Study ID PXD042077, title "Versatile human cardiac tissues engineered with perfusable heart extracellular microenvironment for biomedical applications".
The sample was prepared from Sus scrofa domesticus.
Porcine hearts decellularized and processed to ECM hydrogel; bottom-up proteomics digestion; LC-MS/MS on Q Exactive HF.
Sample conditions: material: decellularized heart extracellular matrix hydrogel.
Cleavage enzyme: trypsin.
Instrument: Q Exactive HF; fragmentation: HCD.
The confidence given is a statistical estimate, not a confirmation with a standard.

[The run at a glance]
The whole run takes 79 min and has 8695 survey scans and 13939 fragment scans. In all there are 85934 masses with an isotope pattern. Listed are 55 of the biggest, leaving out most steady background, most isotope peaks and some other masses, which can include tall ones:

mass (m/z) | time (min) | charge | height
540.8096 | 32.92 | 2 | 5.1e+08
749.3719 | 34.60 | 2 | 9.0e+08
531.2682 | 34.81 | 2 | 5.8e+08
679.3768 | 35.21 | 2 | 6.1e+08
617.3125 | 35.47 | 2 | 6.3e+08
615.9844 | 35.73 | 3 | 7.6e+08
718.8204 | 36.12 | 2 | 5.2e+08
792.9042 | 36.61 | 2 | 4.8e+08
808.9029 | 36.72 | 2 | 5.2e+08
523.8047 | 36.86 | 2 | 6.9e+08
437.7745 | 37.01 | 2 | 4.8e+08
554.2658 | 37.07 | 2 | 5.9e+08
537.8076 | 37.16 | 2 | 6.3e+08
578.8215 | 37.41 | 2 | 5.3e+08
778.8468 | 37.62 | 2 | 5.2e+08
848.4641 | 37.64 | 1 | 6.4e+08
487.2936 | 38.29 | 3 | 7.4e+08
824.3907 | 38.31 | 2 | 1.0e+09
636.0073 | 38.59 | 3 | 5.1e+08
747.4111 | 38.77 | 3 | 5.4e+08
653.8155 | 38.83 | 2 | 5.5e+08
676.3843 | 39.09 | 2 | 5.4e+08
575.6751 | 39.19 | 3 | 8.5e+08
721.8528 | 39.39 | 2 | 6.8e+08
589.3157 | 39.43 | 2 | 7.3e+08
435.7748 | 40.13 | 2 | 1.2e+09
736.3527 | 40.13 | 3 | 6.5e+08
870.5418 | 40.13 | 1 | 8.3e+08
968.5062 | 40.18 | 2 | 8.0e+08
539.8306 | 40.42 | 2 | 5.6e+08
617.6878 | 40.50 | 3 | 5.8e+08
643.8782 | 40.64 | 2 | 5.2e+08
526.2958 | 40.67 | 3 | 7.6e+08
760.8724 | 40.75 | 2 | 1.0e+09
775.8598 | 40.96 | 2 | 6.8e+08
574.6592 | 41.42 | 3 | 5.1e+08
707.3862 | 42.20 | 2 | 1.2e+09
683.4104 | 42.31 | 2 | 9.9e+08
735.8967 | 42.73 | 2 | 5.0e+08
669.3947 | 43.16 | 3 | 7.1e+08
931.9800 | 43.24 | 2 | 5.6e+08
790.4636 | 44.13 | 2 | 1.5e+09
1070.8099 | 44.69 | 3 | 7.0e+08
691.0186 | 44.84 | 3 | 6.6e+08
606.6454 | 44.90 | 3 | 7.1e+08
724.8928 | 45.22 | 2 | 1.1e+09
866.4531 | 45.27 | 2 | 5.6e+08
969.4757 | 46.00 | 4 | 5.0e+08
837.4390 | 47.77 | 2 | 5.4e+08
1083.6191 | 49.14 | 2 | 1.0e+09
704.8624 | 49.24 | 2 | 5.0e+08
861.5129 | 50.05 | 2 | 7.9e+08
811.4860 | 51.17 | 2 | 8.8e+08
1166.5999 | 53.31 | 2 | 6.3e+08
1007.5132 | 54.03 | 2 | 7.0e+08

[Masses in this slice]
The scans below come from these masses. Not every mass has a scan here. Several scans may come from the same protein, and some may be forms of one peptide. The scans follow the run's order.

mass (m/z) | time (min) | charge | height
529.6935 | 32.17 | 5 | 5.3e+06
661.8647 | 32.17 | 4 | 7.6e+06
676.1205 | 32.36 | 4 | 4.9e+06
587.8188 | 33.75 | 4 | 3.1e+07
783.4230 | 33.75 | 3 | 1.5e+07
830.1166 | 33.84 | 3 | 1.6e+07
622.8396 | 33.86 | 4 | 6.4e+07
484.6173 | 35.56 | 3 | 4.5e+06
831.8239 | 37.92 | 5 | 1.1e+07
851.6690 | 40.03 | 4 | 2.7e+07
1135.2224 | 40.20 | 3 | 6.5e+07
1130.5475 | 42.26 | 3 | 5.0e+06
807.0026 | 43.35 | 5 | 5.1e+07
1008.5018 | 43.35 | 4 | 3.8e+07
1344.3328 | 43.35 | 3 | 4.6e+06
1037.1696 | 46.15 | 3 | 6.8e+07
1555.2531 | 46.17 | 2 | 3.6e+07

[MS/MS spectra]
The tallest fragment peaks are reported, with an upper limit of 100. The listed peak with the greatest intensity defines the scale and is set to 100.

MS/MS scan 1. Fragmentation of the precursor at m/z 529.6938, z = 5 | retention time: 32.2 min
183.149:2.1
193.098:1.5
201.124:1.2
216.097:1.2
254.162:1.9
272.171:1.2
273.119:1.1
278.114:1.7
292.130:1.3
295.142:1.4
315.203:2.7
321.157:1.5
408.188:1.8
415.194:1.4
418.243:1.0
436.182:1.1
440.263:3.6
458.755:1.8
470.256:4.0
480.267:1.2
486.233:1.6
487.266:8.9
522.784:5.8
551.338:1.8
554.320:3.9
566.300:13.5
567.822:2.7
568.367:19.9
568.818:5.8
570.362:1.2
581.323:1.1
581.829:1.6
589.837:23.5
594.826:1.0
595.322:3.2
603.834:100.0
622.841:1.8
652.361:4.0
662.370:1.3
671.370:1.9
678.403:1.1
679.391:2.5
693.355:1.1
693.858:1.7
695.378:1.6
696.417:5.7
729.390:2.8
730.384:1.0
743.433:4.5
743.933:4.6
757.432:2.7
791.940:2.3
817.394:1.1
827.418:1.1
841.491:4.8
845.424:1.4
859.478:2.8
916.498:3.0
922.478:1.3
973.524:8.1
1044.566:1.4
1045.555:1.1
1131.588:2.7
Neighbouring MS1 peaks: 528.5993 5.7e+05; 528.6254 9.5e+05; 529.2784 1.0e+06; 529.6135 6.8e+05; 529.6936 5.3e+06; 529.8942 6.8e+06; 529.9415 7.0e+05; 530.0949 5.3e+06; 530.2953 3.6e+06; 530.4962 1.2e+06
Likeliest peptide: REEAPSLRPVAPPISAGGYQPRPAK (0.99)
Source protein: Fibrinogen beta chain (A0A480TMT6)
Fragment ions:
m/z 315.203: y(3)
m/z 696.417: y(6)
m/z 859.478: y(7)
m/z 916.498: y(8)
m/z 458.755: y(8)++
m/z 973.524: y(9)
m/z 487.266: y(9)++
m/z 1044.566: y(10)
m/z 522.784: y(10)++
m/z 1131.588: y(11)
m/z 566.300: y(11)++
m/z 622.841: y(12)++
m/z 671.370: y(13)++
m/z 480.267: y(14)+++
m/z 415.194: b(3)
m/z 486.233: b(4)
m/z 470.256: b(8)++
m/z 603.834: b(11)++
m/z 652.361: b(12)++
m/z 757.432: b(14)++
m/z 201.124: y(2)-NH3
m/z 679.391: y(6)-NH3
m/z 662.370: y(13)-H2O++
m/z 922.478: b(8)-NH3
m/z 594.826: b(11)-H2O++
m/z 595.322: b(11)-NH3++
m/z 791.940: b(15)-H2O++
m/z 216.097: int SAG
m/z 254.162: int RP
m/z 273.119: int SAGG
m/z 278.114: int GGY
m/z 292.130: int YQ

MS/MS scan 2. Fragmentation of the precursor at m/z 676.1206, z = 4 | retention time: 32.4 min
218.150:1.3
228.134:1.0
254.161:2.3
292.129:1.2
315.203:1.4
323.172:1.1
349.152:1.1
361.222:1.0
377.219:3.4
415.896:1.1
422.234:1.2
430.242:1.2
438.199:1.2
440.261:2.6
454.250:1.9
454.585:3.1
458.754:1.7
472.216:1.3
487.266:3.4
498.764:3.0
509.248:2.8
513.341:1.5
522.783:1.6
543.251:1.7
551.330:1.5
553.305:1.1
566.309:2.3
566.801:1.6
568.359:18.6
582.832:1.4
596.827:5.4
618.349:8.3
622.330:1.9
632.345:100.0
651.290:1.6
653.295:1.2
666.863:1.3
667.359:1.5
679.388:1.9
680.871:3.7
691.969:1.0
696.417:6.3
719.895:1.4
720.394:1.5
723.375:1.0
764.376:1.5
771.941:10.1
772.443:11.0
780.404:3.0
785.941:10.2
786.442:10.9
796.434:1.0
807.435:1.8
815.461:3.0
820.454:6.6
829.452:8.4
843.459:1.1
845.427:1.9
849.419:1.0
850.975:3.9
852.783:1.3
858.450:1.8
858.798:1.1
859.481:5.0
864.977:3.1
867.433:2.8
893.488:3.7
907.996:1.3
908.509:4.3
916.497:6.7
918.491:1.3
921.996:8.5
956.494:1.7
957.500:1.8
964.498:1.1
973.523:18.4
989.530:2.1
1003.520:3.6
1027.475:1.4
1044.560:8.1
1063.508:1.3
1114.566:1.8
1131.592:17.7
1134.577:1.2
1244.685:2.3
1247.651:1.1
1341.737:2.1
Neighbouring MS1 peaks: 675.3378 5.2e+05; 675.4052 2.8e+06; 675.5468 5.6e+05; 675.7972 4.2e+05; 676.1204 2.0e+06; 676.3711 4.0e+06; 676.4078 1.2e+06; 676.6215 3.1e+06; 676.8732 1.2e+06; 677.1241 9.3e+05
Against scan 1, this peptide measures about 57.02 Da heavier. Shared peaks include scan 1's y(7), y(8), y(8)++, y(9), y(9)++, y(10), y(10)++ and y(11). Moved by the same mass, divided by the ion's charge: scan 1's b(3) to 472.216, b(4) to 543.251, b(8)++ to 498.764, b(11)++ to 632.345, b(12)++ to 680.871.
Likeliest peptide: [+57.0215]-REEAPSLRPVAPPISAGGYQPRPAK (0.50); RE[+57.0215]EAPSLRPVAPPISAGGYQPRPAK (0.10); REE[+57.0215]APSLRPVAPPISAGGYQPRPAK (0.05)
Positional isomers that this scan does not fully resolve.
Source protein: Fibrinogen beta chain (A0A480TMT6), if the peptide is right
Fragment ions (first sequence):
m/z 218.150: y(2)
m/z 315.203: y(3)
m/z 568.359: y(5)
m/z 696.417: y(6)
m/z 859.481: y(7)
m/z 430.242: y(7)++
m/z 916.497: y(8)
m/z 458.754: y(8)++
m/z 973.523: y(9)
m/z 487.266: y(9)++
m/z 1044.560: y(10)
m/z 522.783: y(10)++
m/z 1131.592: y(11)
m/z 1244.685: y(12)
m/z 1341.737: y(13)
m/z 719.895: y(14)++
m/z 472.216: b(3)
m/z 543.251: b(4)
m/z 498.764: b(8)++
m/z 596.827: b(10)++
m/z 632.345: b(11)++
m/z 680.871: b(12)++
m/z 454.250: b(12)+++
m/z 785.941: b(14)++
m/z 829.452: b(15)++
m/z 553.305: b(15)+++
m/z 864.977: b(16)++
m/z 893.488: b(17)++
m/z 921.996: b(18)++
m/z 1003.520: b(19)++
m/z 796.434: b(22)+++
m/z 551.330: y(5)-NH3
m/z 679.388: y(6)-NH3
m/z 956.494: y(9)-NH3
m/z 1114.566: y(11)-NH3
m/z 820.454: b(15)-H2O++
m/z 254.161: int RP
m/z 292.129: int YQ
m/z 349.152: int GYQ
m/z 454.585: b(12)+++ isotope
m/z 720.394: y(14)++ isotope
m/z 786.442: b(14)++ isotope
m/z 957.500: y(9)-NH3 isotope

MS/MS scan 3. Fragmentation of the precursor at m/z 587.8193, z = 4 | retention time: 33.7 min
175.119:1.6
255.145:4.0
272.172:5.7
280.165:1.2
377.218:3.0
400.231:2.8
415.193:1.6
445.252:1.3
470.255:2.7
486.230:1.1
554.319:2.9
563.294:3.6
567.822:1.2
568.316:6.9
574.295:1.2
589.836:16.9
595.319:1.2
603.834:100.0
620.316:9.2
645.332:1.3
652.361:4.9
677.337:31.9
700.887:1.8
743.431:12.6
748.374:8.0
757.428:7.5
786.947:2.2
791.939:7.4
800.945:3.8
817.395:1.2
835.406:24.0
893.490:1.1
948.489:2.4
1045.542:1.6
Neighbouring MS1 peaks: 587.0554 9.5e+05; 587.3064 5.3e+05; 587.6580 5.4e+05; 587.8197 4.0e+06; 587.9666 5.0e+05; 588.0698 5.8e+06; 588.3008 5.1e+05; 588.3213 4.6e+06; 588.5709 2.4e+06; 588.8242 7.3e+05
Relative to scan 1, the neutral mass is about 296.18 Da lighter. Recurring here: scan 1's b(3), b(4), b(8)++, b(11)++, b(12)++ and b(14)++. Moved by the same mass: scan 1's y(6) to 400.231 (y(3) here), y(7) to 563.294 (y(4) here), y(8) to 620.316 (y(5) here), y(9) to 677.337 (y(6) here), y(10) to 748.374 (y(7) here).
Likeliest peptide: REEAPSLRPVAPPISAGGYQPR (0.99)
Source protein: Fibrinogen beta chain (A0A480TMT6)
Fragment ions:
m/z 175.119: y(1)
m/z 272.172: y(2)
m/z 400.231: y(3)
m/z 563.294: y(4)
m/z 620.316: y(5)
m/z 677.337: y(6)
m/z 748.374: y(7)
m/z 835.406: y(8)
m/z 948.489: y(9)
m/z 1045.542: y(10)
m/z 415.193: b(3)
m/z 486.230: b(4)
m/z 470.255: b(8)++
m/z 568.316: b(10)++
m/z 603.834: b(11)++
m/z 652.361: b(12)++
m/z 700.887: b(13)++
m/z 757.428: b(14)++
m/z 800.945: b(15)++
m/z 893.490: b(18)++
m/z 255.145: y(2)-NH3
m/z 817.395: y(8)-H2O
m/z 595.319: b(11)-NH3++
m/z 791.939: b(15)-H2O++

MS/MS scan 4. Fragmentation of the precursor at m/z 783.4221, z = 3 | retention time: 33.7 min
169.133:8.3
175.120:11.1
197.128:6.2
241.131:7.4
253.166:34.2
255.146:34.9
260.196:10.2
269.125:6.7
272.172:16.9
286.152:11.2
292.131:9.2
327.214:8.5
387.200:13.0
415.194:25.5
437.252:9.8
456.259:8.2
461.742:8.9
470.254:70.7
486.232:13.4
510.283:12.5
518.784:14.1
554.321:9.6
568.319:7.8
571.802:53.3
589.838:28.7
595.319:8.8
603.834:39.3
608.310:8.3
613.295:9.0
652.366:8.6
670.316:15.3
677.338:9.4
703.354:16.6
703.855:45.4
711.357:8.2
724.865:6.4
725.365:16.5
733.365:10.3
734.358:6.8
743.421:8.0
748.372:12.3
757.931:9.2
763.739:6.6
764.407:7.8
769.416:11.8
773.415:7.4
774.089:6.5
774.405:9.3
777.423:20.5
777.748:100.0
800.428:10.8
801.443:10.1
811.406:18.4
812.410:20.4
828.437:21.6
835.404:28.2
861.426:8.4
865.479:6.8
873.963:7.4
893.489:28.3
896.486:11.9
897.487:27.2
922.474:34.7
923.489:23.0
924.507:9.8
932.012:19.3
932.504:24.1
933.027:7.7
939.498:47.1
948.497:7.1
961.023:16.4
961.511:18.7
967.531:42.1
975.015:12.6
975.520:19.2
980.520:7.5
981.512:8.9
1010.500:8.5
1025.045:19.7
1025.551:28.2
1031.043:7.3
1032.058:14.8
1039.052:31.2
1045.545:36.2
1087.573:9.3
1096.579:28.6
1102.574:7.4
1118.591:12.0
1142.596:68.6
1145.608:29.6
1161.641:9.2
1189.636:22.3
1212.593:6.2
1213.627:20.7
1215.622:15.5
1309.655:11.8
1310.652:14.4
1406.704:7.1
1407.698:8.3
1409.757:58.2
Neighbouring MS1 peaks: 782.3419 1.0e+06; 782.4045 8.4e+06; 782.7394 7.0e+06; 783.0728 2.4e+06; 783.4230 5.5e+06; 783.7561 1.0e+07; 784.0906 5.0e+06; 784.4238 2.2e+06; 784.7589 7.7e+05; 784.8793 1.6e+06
Same neutral mass as scan 3, in a different charge state and at about the same time. Recurring here: that scan's b(18)++, y(1), y(2), y(6), y(7), y(8), y(9) and y(10).
Likeliest peptide: REEAPSLRPVAPPISAGGYQPR (0.99)
Source protein: Fibrinogen beta chain (A0A480TMT6)
Fragment ions:
m/z 175.120: y(1)
m/z 272.172: y(2)
m/z 677.338: y(6)
m/z 748.372: y(7)
m/z 835.404: y(8)
m/z 948.497: y(9)
m/z 1045.545: y(10)
m/z 1142.596: y(11)
m/z 571.802: y(11)++
m/z 1213.627: y(12)
m/z 1409.757: y(14)
m/z 932.012: y(18)++
m/z 967.531: y(19)++
m/z 1032.058: y(20)++
m/z 1096.579: y(21)++
m/z 286.152: b(2)
m/z 415.194: b(3)
m/z 486.232: b(4)
m/z 670.316: b(6)
m/z 939.498: b(8)
m/z 470.254: b(8)++
m/z 518.784: b(9)++
m/z 568.319: b(10)++
m/z 603.834: b(11)++
m/z 652.366: b(12)++
m/z 893.489: b(18)++
m/z 975.015: b(19)++
m/z 1039.052: b(20)++
m/z 1087.573: b(21)++
m/z 255.146: y(2)-NH3
m/z 269.125: b(2)-NH3
m/z 922.474: b(8)-NH3
m/z 461.742: b(8)-NH3++
m/z 1118.591: b(10)-NH3
m/z 1189.636: b(11)-NH3
m/z 595.319: b(11)-NH3++
m/z 387.200: a(3)
m/z 777.423: p-H2O+++
m/z 777.748: p-NH3+++
m/z 169.133: int PV-CO
m/z 197.128: int PV
m/z 292.131: int YQ
m/z 975.520: b(19)++ isotope

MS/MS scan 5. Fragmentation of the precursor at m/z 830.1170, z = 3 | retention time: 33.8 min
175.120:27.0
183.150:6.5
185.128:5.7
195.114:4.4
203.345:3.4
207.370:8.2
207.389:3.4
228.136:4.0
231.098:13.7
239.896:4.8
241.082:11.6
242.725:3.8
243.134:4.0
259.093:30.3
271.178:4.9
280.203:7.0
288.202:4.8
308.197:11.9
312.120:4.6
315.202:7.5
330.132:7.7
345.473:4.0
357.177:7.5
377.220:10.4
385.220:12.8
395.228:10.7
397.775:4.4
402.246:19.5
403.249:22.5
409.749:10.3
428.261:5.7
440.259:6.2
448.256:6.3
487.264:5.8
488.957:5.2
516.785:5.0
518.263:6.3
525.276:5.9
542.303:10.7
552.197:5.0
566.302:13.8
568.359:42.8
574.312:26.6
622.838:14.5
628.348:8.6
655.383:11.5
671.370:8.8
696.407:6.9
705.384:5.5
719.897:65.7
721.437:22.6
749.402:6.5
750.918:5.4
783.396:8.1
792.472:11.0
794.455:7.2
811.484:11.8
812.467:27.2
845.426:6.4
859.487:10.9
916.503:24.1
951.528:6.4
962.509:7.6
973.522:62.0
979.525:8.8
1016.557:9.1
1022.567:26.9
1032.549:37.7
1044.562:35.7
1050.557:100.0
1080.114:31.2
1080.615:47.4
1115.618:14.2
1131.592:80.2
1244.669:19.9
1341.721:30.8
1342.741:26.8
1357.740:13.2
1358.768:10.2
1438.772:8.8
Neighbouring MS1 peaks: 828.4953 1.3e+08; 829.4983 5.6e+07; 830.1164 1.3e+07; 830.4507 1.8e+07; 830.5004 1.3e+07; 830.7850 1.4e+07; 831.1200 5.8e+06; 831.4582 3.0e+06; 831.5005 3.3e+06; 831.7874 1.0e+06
Compared with scan 1, the neutral mass is about 156.10 Da lighter. Recurring here: that scan's y(7), y(8), y(9), y(9)++, y(10), y(11), y(11)++ and y(13)++. Shifted by that mass, divided by the ion's charge: that scan's b(3) to 259.093 (b(2) here), b(4) to 330.132 (b(3) here), b(12)++ to 574.312 (b(11)++ here).
Likeliest peptide: EEAPSLRPVAPPISAGGYQPRPAK (0.99)
Source protein: Fibrinogen beta chain (A0A480TMT6)
Fragment ions:
m/z 315.202: y(3)
m/z 568.359: y(5)
m/z 696.407: y(6)
m/z 859.487: y(7)
m/z 916.503: y(8)
m/z 973.522: y(9)
m/z 487.264: y(9)++
m/z 1044.562: y(10)
m/z 1131.592: y(11)
m/z 566.302: y(11)++
m/z 1341.721: y(13)
m/z 671.370: y(13)++
m/z 1438.772: y(14)
m/z 719.897: y(14)++
m/z 1080.114: y(21)++
m/z 1115.618: y(22)++
m/z 259.093: b(2)
m/z 330.132: b(3)
m/z 783.396: b(7)
m/z 979.525: b(9)
m/z 1050.557: b(10)
m/z 574.312: b(11)++
m/z 1244.669: b(12)
m/z 622.838: b(12)++
m/z 1357.740: b(13)
m/z 1022.567: y(20)-H2O++
m/z 241.082: b(2)-H2O
m/z 312.120: b(3)-H2O
m/z 962.509: b(9)-NH3
m/z 1032.549: b(10)-H2O
m/z 516.785: b(10)-H2O++
m/z 749.402: b(15)-H2O++
m/z 231.098: a(2)
m/z 951.528: a(9)
m/z 195.114: int PP
m/z 308.197: int PPI
m/z 395.228: int PPIS
m/z 1080.615: y(21)++ isotope

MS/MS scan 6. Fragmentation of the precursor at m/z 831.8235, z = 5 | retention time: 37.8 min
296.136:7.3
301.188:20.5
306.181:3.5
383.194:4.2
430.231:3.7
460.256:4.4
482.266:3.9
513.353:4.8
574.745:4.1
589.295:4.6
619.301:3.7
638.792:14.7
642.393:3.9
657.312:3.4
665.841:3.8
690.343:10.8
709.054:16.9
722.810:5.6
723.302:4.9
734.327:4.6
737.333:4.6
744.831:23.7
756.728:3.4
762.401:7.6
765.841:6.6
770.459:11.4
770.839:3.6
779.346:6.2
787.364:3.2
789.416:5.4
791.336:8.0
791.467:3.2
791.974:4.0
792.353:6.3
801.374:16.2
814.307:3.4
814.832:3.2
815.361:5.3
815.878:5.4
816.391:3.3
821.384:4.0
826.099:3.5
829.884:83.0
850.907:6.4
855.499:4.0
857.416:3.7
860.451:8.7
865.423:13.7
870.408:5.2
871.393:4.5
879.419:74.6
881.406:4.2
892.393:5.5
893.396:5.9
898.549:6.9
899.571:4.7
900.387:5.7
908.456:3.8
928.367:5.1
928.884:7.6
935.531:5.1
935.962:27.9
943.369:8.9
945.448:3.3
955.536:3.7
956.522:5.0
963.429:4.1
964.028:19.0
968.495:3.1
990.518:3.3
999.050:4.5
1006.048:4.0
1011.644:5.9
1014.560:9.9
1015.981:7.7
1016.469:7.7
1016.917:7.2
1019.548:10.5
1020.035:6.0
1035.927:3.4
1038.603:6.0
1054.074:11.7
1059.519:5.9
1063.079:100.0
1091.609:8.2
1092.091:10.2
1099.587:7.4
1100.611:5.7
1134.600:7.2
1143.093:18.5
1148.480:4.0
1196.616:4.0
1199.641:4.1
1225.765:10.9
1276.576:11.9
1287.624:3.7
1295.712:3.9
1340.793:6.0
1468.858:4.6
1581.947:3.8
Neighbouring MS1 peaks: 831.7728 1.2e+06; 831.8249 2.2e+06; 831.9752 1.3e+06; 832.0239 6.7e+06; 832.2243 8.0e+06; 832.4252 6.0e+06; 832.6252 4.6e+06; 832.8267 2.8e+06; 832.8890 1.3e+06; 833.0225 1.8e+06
Likeliest peptide: [+57.0215]-KPPDAGGC[+57.0215]LHADPDLGVLC[+57.0215]PTGC[+57.0215]QLQDTLLKQERPIK (0.30); KPPDAGGC[+57.0215]LH[+57.0215]ADPDLGVLC[+57.0215]PTGC[+57.0215]QLQDTLLKQERPIK (0.30)
Positional isomers that this scan does not fully resolve.
Source protein: Fibrinogen beta chain (A0A480TMT6), if the peptide is right
Fragment ions (first sequence):
m/z 513.353: y(4)
m/z 642.393: y(5)
m/z 770.459: y(6)
m/z 898.549: y(7)
m/z 1225.765: y(10)
m/z 1340.793: y(11)
m/z 1468.858: y(12)
m/z 1581.947: y(13)
m/z 791.467: y(13)++
m/z 855.499: y(14)++
m/z 964.028: y(16)++
m/z 1014.560: y(17)++
m/z 1063.079: y(18)++
m/z 709.054: y(18)+++
m/z 1143.093: y(19)++
m/z 762.401: y(19)+++
m/z 1199.641: y(20)++
m/z 1276.576: b(12)
m/z 638.792: b(12)++
m/z 744.831: b(14)++
m/z 801.374: b(15)++
m/z 829.884: b(16)++
m/z 879.419: b(17)++
m/z 935.962: b(18)++
m/z 1015.981: b(19)++
m/z 1054.074: y(18)-H2O++
m/z 870.408: b(17)-H2O++
m/z 383.194: int PDLG
m/z 482.266: int PDLGV
m/z 791.974: y(13)++ isotope

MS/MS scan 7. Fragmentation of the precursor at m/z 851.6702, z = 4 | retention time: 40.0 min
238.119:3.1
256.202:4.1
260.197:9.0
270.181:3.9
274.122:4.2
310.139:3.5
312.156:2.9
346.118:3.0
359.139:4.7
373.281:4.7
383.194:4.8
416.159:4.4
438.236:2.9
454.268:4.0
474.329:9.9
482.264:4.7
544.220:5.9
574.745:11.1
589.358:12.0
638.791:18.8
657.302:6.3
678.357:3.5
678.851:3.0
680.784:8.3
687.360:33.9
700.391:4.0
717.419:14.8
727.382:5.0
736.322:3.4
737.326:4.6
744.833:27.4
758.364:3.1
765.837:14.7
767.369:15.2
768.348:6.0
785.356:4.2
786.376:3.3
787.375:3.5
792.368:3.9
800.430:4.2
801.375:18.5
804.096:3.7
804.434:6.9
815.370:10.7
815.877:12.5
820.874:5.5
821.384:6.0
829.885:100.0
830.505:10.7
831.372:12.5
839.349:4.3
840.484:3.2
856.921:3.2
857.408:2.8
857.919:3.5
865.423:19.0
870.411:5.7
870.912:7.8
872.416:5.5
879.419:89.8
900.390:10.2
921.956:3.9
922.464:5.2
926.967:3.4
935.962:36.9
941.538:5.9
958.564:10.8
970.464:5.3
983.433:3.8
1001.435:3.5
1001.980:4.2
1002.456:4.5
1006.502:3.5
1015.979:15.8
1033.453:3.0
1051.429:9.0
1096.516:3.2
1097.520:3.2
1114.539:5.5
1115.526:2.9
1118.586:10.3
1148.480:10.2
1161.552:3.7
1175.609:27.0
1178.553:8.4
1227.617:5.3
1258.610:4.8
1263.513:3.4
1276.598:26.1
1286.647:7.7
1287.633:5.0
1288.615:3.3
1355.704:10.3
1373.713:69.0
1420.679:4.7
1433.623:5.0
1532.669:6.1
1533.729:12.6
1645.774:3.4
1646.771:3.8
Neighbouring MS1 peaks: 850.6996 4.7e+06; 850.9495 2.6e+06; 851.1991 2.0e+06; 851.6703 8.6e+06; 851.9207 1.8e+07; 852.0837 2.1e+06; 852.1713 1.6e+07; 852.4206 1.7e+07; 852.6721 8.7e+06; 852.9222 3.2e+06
Likeliest peptide: KPPDAGGC[+57.0215]LH[+57.0215]ADPDLGVLC[+57.0215]PTGC[+57.0215]QLQDTLLK (0.60); [+57.0215]-KPPDAGGC[+57.0215]LHADPDLGVLC[+57.0215]PTGC[+57.0215]QLQDTLLK (0.05)
Positional isomers that this scan does not fully resolve.
Source protein: Fibrinogen beta chain (A0A480TMT6), if the peptide is right
Fragment ions (first sequence):
m/z 260.197: y(2)
m/z 373.281: y(3)
m/z 474.329: y(4)
m/z 589.358: y(5)
m/z 717.419: y(6)
m/z 830.505: y(7)
m/z 958.564: y(8)
m/z 1118.586: y(9)
m/z 1175.609: y(10)
m/z 1373.713: y(12)
m/z 687.360: y(12)++
m/z 1533.729: y(13)
m/z 767.369: y(13)++
m/z 438.236: b(4)
m/z 1161.552: b(11)
m/z 638.791: b(12)++
m/z 744.833: b(14)++
m/z 801.375: b(15)++
m/z 829.885: b(16)++
m/z 879.419: b(17)++
m/z 935.962: b(18)++
m/z 1015.979: b(19)++
m/z 700.391: y(6)-NH3
m/z 941.538: y(8)-NH3
m/z 1355.704: y(12)-H2O
m/z 678.357: y(12)-H2O++
m/z 678.851: y(12)-NH3++
m/z 758.364: y(13)-H2O++
m/z 736.322: b(14)-NH3++
m/z 792.368: b(15)-H2O++
m/z 820.874: b(16)-H2O++
m/z 870.411: b(17)-H2O++
m/z 870.912: b(17)-NH3++
m/z 926.967: b(18)-H2O++
m/z 270.181: int LGV
m/z 274.122: int C[+57.0215]L
m/z 310.139: int PPD
m/z 346.118: int GC[+57.0215]Q
m/z 359.139: int C[+57.0215]PT
m/z 383.194: int PDLG
m/z 416.159: int C[+57.0215]PTG
m/z 482.264: int PDLGV
m/z 544.220: int PTGC[+57.0215]Q
m/z 657.302: int PTGC[+57.0215]QL

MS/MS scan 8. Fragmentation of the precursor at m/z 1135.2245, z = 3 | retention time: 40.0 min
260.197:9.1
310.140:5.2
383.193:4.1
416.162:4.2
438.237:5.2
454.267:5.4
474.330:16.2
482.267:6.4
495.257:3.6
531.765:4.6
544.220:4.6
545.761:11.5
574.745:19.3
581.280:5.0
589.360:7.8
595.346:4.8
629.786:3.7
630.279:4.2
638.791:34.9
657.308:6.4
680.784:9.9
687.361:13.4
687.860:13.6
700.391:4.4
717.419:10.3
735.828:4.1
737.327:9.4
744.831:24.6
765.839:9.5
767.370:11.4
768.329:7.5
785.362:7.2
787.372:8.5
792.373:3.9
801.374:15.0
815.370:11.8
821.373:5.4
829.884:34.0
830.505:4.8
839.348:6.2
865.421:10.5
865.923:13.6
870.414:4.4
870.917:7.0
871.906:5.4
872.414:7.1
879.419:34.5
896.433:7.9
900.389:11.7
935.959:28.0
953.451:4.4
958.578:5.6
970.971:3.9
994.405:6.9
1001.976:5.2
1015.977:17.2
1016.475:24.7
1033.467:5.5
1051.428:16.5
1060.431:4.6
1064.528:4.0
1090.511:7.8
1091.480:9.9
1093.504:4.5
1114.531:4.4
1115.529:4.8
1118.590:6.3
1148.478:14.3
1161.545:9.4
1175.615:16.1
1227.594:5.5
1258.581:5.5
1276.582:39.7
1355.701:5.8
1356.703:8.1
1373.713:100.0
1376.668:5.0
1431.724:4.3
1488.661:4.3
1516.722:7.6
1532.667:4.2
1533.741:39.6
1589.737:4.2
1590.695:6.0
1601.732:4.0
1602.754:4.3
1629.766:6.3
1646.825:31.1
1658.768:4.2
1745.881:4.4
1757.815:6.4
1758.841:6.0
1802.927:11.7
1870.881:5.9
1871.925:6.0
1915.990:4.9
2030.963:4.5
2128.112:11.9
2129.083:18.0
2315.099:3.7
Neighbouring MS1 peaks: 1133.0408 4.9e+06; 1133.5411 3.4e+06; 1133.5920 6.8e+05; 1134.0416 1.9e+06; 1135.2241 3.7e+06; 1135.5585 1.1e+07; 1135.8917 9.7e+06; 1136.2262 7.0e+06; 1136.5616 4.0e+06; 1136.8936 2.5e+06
Likeliest peptide: KPPDAGGC[+57.0215]LH[+57.0215]ADPDLGVLC[+57.0215]PTGC[+57.0215]QLQDTLLK (0.45); [+57.0215]-KPPDAGGC[+57.0215]LHADPDLGVLC[+57.0215]PTGC[+57.0215]QLQDTLLK (0.20)
Positional isomers that this scan does not fully resolve.
Source protein: Fibrinogen beta chain (A0A480TMT6), if the peptide is right
Fragment ions (first sequence):
m/z 260.197: y(2)
m/z 474.330: y(4)
m/z 589.360: y(5)
m/z 717.419: y(6)
m/z 830.505: y(7)
m/z 1118.590: y(9)
m/z 1175.615: y(10)
m/z 1373.713: y(12)
m/z 687.361: y(12)++
m/z 1533.741: y(13)
m/z 767.370: y(13)++
m/z 1646.825: y(14)
m/z 1745.881: y(15)
m/z 1802.927: y(16)
m/z 1915.990: y(17)
m/z 2128.112: y(19)
m/z 1064.528: y(19)++
m/z 1589.737: y(29)++
m/z 438.237: b(4)
m/z 896.433: b(9)
m/z 1090.511: b(10)
m/z 545.761: b(10)++
m/z 1161.545: b(11)
m/z 581.280: b(11)++
m/z 1276.582: b(12)
m/z 638.791: b(12)++
m/z 1488.661: b(14)
m/z 744.831: b(14)++
m/z 1601.732: b(15)
m/z 801.374: b(15)++
m/z 1658.768: b(16)
m/z 829.884: b(16)++
m/z 1757.815: b(17)
m/z 879.419: b(17)++
m/z 1870.881: b(18)
m/z 935.959: b(18)++
m/z 2030.963: b(19)
m/z 1015.977: b(19)++
m/z 700.391: y(6)-NH3
m/z 1355.701: y(12)-H2O
m/z 1356.703: y(12)-NH3
m/z 1516.722: y(13)-NH3
m/z 1258.581: b(12)-H2O
m/z 629.786: b(12)-H2O++
m/z 630.279: b(12)-NH3++
m/z 735.828: b(14)-H2O++
m/z 792.373: b(15)-H2O++
m/z 821.373: b(16)-NH3++
m/z 870.414: b(17)-H2O++
m/z 870.917: b(17)-NH3++
m/z 310.140: int PPD
m/z 383.193: int PDLG
m/z 416.162: int C[+57.0215]PTG
m/z 544.220: int PTGC[+57.0215]Q
m/z 595.346: int PDLGVL
m/z 657.308: int PTGC[+57.0215]QL
m/z 687.860: y(12)++ isotope
m/z 1016.475: b(19)++ isotope

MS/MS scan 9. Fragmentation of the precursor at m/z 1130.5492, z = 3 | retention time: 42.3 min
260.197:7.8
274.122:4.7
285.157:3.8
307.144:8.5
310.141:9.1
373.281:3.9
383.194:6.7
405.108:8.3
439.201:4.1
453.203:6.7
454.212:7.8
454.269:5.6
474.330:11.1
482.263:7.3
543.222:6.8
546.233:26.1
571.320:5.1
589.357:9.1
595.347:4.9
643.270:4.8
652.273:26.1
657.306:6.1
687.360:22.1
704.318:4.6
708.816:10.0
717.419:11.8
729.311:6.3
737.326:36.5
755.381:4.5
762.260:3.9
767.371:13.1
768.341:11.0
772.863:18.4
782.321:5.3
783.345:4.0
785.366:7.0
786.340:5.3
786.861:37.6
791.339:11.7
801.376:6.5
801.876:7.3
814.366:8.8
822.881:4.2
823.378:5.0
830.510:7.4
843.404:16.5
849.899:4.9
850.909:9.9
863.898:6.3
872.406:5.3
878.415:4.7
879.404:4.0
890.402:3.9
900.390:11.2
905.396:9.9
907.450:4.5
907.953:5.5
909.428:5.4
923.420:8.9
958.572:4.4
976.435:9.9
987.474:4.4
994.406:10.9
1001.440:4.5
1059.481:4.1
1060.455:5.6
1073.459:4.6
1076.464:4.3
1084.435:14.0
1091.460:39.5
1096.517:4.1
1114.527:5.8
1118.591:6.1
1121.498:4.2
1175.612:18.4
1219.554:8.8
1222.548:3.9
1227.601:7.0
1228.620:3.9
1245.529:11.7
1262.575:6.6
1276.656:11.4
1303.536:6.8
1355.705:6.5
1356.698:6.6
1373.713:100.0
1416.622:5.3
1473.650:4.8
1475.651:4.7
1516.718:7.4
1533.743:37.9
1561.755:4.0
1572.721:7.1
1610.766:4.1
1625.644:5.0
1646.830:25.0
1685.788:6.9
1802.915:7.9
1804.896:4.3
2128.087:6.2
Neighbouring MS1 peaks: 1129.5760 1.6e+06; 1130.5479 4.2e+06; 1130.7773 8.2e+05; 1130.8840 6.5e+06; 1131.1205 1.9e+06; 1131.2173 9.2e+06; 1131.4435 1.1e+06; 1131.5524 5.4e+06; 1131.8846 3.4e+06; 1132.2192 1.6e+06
Likeliest peptide: none found

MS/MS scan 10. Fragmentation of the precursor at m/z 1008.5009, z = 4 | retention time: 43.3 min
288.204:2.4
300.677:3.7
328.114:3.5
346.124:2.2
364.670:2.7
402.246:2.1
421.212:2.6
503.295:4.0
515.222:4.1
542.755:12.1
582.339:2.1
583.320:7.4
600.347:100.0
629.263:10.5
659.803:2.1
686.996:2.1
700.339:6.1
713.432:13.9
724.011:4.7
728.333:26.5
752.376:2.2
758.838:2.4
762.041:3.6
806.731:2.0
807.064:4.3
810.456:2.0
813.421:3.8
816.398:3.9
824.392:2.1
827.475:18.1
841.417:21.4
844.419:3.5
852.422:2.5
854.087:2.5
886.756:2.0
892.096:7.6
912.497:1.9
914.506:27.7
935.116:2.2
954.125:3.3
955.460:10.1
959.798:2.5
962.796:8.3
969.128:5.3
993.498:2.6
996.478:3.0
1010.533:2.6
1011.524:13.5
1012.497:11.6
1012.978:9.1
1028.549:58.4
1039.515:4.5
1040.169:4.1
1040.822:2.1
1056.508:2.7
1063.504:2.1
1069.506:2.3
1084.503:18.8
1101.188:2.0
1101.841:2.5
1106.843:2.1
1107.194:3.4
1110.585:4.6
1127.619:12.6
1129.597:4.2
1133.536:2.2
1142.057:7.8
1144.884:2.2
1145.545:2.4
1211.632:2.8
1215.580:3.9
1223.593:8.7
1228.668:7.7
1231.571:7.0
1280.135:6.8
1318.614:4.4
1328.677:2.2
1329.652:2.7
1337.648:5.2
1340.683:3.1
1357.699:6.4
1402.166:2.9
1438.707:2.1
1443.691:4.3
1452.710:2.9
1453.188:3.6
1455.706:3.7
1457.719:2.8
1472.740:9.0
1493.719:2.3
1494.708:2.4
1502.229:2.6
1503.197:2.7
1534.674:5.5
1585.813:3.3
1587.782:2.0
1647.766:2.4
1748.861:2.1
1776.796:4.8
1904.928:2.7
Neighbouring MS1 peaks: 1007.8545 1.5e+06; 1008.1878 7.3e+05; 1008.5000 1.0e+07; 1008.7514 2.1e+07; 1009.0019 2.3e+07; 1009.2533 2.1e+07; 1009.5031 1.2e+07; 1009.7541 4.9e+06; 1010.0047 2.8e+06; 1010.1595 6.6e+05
Likeliest peptide: RDNENVINEFSSELEKHQLYIDETVNSNIPTNLR (0.99)
Source protein: Fibrinogen beta chain (A0A480TMT6)
Fragment ions:
m/z 288.204: y(2)
m/z 402.246: y(3)
m/z 503.295: y(4)
m/z 600.347: y(5)
m/z 300.677: y(5)++
m/z 713.432: y(6)
m/z 827.475: y(7)
m/z 914.506: y(8)
m/z 1028.549: y(9)
m/z 1127.619: y(10)
m/z 1228.668: y(11)
m/z 1357.699: y(12)
m/z 1472.740: y(13)
m/z 1585.813: y(14)
m/z 515.222: b(4)
m/z 629.263: b(5)
m/z 728.333: b(6)
m/z 364.670: b(6)++
m/z 841.417: b(7)
m/z 421.212: b(7)++
m/z 955.460: b(8)
m/z 1084.503: b(9)
m/z 542.755: b(9)++
m/z 1231.571: b(10)
m/z 1318.614: b(11)
m/z 659.803: b(11)++
m/z 1534.674: b(13)
m/z 1647.766: b(14)
m/z 824.392: b(14)++
m/z 1776.796: b(15)
m/z 724.011: b(18)+++
m/z 1142.057: b(19)++
m/z 1223.593: b(20)++
m/z 1280.135: b(21)++
m/z 1337.648: b(22)++
m/z 892.096: b(22)+++
m/z 1402.166: b(23)++
m/z 935.116: b(23)+++
m/z 1502.229: b(25)++
m/z 582.339: y(5)-H2O
m/z 583.320: y(5)-NH3
m/z 810.456: y(7)-NH3
m/z 1010.533: y(9)-H2O
m/z 1011.524: y(9)-NH3
m/z 1110.585: y(10)-NH3
m/z 1211.632: y(11)-NH3
m/z 1340.683: y(12)-NH3
m/z 1455.706: y(13)-NH3
m/z 758.838: b(13)-H2O++
m/z 1012.978: b(17)-NH3++
m/z 1133.536: b(19)-NH3++
m/z 1443.691: b(24)-H2O++
m/z 1493.719: b(25)-NH3++
m/z 700.339: a(6)
m/z 813.421: a(7)
m/z 1056.508: a(9)
m/z 328.114: int DET-H2O
m/z 346.124: int DET

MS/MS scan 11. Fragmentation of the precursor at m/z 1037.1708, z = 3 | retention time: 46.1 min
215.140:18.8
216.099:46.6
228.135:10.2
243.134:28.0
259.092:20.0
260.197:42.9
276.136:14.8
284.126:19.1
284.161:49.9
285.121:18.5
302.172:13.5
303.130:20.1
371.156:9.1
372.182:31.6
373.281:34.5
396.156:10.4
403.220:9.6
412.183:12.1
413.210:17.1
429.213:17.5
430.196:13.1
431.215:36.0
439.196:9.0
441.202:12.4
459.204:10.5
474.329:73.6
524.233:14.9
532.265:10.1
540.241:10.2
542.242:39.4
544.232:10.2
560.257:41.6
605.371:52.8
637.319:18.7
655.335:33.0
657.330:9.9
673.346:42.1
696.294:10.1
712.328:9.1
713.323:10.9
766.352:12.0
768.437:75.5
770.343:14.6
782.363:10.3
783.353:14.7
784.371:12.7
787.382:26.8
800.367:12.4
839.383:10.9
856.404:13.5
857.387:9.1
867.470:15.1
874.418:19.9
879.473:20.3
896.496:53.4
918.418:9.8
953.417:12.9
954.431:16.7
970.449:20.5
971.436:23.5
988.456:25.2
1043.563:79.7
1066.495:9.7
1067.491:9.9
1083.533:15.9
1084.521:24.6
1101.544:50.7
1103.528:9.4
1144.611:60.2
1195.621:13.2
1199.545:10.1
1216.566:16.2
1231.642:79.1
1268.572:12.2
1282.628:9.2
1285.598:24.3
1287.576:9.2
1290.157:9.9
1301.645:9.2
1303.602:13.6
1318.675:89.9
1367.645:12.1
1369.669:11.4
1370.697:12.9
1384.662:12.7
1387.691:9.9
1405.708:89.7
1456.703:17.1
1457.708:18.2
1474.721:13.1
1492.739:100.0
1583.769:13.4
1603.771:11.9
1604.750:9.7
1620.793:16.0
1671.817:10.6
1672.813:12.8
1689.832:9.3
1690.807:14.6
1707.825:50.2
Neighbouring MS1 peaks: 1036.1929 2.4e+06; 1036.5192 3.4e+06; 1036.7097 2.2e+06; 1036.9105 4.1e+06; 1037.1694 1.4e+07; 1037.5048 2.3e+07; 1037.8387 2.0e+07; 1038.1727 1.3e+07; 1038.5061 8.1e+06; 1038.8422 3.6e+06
Likeliest peptide: TSIEELNSNIDSVSQSSSSTFQYMTLLK (0.99)
Source protein: Fibrinogen beta chain (A0A480TMT6)
Fragment ions:
m/z 260.197: y(2)
m/z 373.281: y(3)
m/z 474.329: y(4)
m/z 605.371: y(5)
m/z 768.437: y(6)
m/z 896.496: y(7)
m/z 1043.563: y(8)
m/z 1144.611: y(9)
m/z 1231.642: y(10)
m/z 1318.675: y(11)
m/z 1405.708: y(12)
m/z 1492.739: y(13)
m/z 1620.793: y(14)
m/z 1707.825: y(15)
m/z 302.172: b(3)
m/z 431.215: b(4)
m/z 560.257: b(5)
m/z 673.346: b(6)
m/z 787.382: b(7)
m/z 874.418: b(8)
m/z 988.456: b(9)
m/z 1101.544: b(10)
m/z 1216.566: b(11)
m/z 1303.602: b(12)
m/z 879.473: y(7)-NH3
m/z 1301.645: y(11)-NH3
m/z 1387.691: y(12)-H2O
m/z 1474.721: y(13)-H2O
m/z 1603.771: y(14)-NH3
m/z 1689.832: y(15)-H2O
m/z 1690.807: y(15)-NH3
m/z 284.161: b(3)-H2O
m/z 542.242: b(5)-H2O
m/z 655.335: b(6)-H2O
m/z 856.404: b(8)-H2O
m/z 857.387: b(8)-NH3
m/z 970.449: b(9)-H2O
m/z 971.436: b(9)-NH3
m/z 1083.533: b(10)-H2O
m/z 1084.521: b(10)-NH3
m/z 1199.545: b(11)-NH3
m/z 1285.598: b(12)-H2O
m/z 1384.662: b(13)-H2O
m/z 403.220: a(4)
m/z 532.265: a(5)
m/z 215.140: int TL
m/z 216.099: int SQ
m/z 228.135: int LN
m/z 243.134: int IE
m/z 259.092: int EE
m/z 276.136: int FQ
m/z 285.121: int SQS-H2O
m/z 303.130: int SQS
m/z 429.213: int LNSN
m/z 430.196: int SNID
m/z 439.196: int FQY

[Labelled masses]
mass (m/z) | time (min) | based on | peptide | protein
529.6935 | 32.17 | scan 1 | REEAPSLRPVAPPISAGGYQPRPAK | Fibrinogen beta chain (A0A480TMT6)
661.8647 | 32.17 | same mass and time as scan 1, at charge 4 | REEAPSLRPVAPPISAGGYQPRPAK | Fibrinogen beta chain (A0A480TMT6)
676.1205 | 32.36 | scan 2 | [+57.0215]-REEAPSLRPVAPPISAGGYQPRPAK (uncertain) | Fibrinogen beta chain (A0A480TMT6), if the peptide is right
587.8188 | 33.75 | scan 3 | REEAPSLRPVAPPISAGGYQPR | Fibrinogen beta chain (A0A480TMT6)
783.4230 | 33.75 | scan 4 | REEAPSLRPVAPPISAGGYQPR | Fibrinogen beta chain (A0A480TMT6)
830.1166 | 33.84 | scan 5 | EEAPSLRPVAPPISAGGYQPRPAK | Fibrinogen beta chain (A0A480TMT6)
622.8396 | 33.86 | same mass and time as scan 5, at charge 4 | EEAPSLRPVAPPISAGGYQPRPAK | Fibrinogen beta chain (A0A480TMT6)
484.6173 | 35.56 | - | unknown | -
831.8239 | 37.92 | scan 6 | [+57.0215]-KPPDAGGC[+57.0215]LHADPDLGVLC[+57.0215]PTGC[+57.0215]QLQDTLLKQERPIK (only a guess) | Fibrinogen beta chain (A0A480TMT6), if the peptide is right
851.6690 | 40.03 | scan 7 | KPPDAGGC[+57.0215]LH[+57.0215]ADPDLGVLC[+57.0215]PTGC[+57.0215]QLQDTLLK (uncertain) | Fibrinogen beta chain (A0A480TMT6), if the peptide is right
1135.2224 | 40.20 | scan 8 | KPPDAGGC[+57.0215]LH[+57.0215]ADPDLGVLC[+57.0215]PTGC[+57.0215]QLQDTLLK (only a guess) | Fibrinogen beta chain (A0A480TMT6), if the peptide is right
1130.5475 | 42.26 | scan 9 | unknown | -
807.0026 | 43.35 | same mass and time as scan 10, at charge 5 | RDNENVINEFSSELEKHQLYIDETVNSNIPTNLR | Fibrinogen beta chain (A0A480TMT6)
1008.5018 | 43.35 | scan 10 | RDNENVINEFSSELEKHQLYIDETVNSNIPTNLR | Fibrinogen beta chain (A0A480TMT6)
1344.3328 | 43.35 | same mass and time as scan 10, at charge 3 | RDNENVINEFSSELEKHQLYIDETVNSNIPTNLR | Fibrinogen beta chain (A0A480TMT6)
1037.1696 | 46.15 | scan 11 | TSIEELNSNIDSVSQSSSSTFQYMTLLK | Fibrinogen beta chain (A0A480TMT6)
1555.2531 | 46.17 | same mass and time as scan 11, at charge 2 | TSIEELNSNIDSVSQSSSSTFQYMTLLK | Fibrinogen beta chain (A0A480TMT6)

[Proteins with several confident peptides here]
- Scans 1, 3, 4, 5, 10 and 11: 5 peptides of Fibrinogen beta chain (A0A480TMT6). These scans cover residues 57-81, 129-156 and 167-200 of its 495 residues. Scans 2, 6, 7 and 8 may belong here too.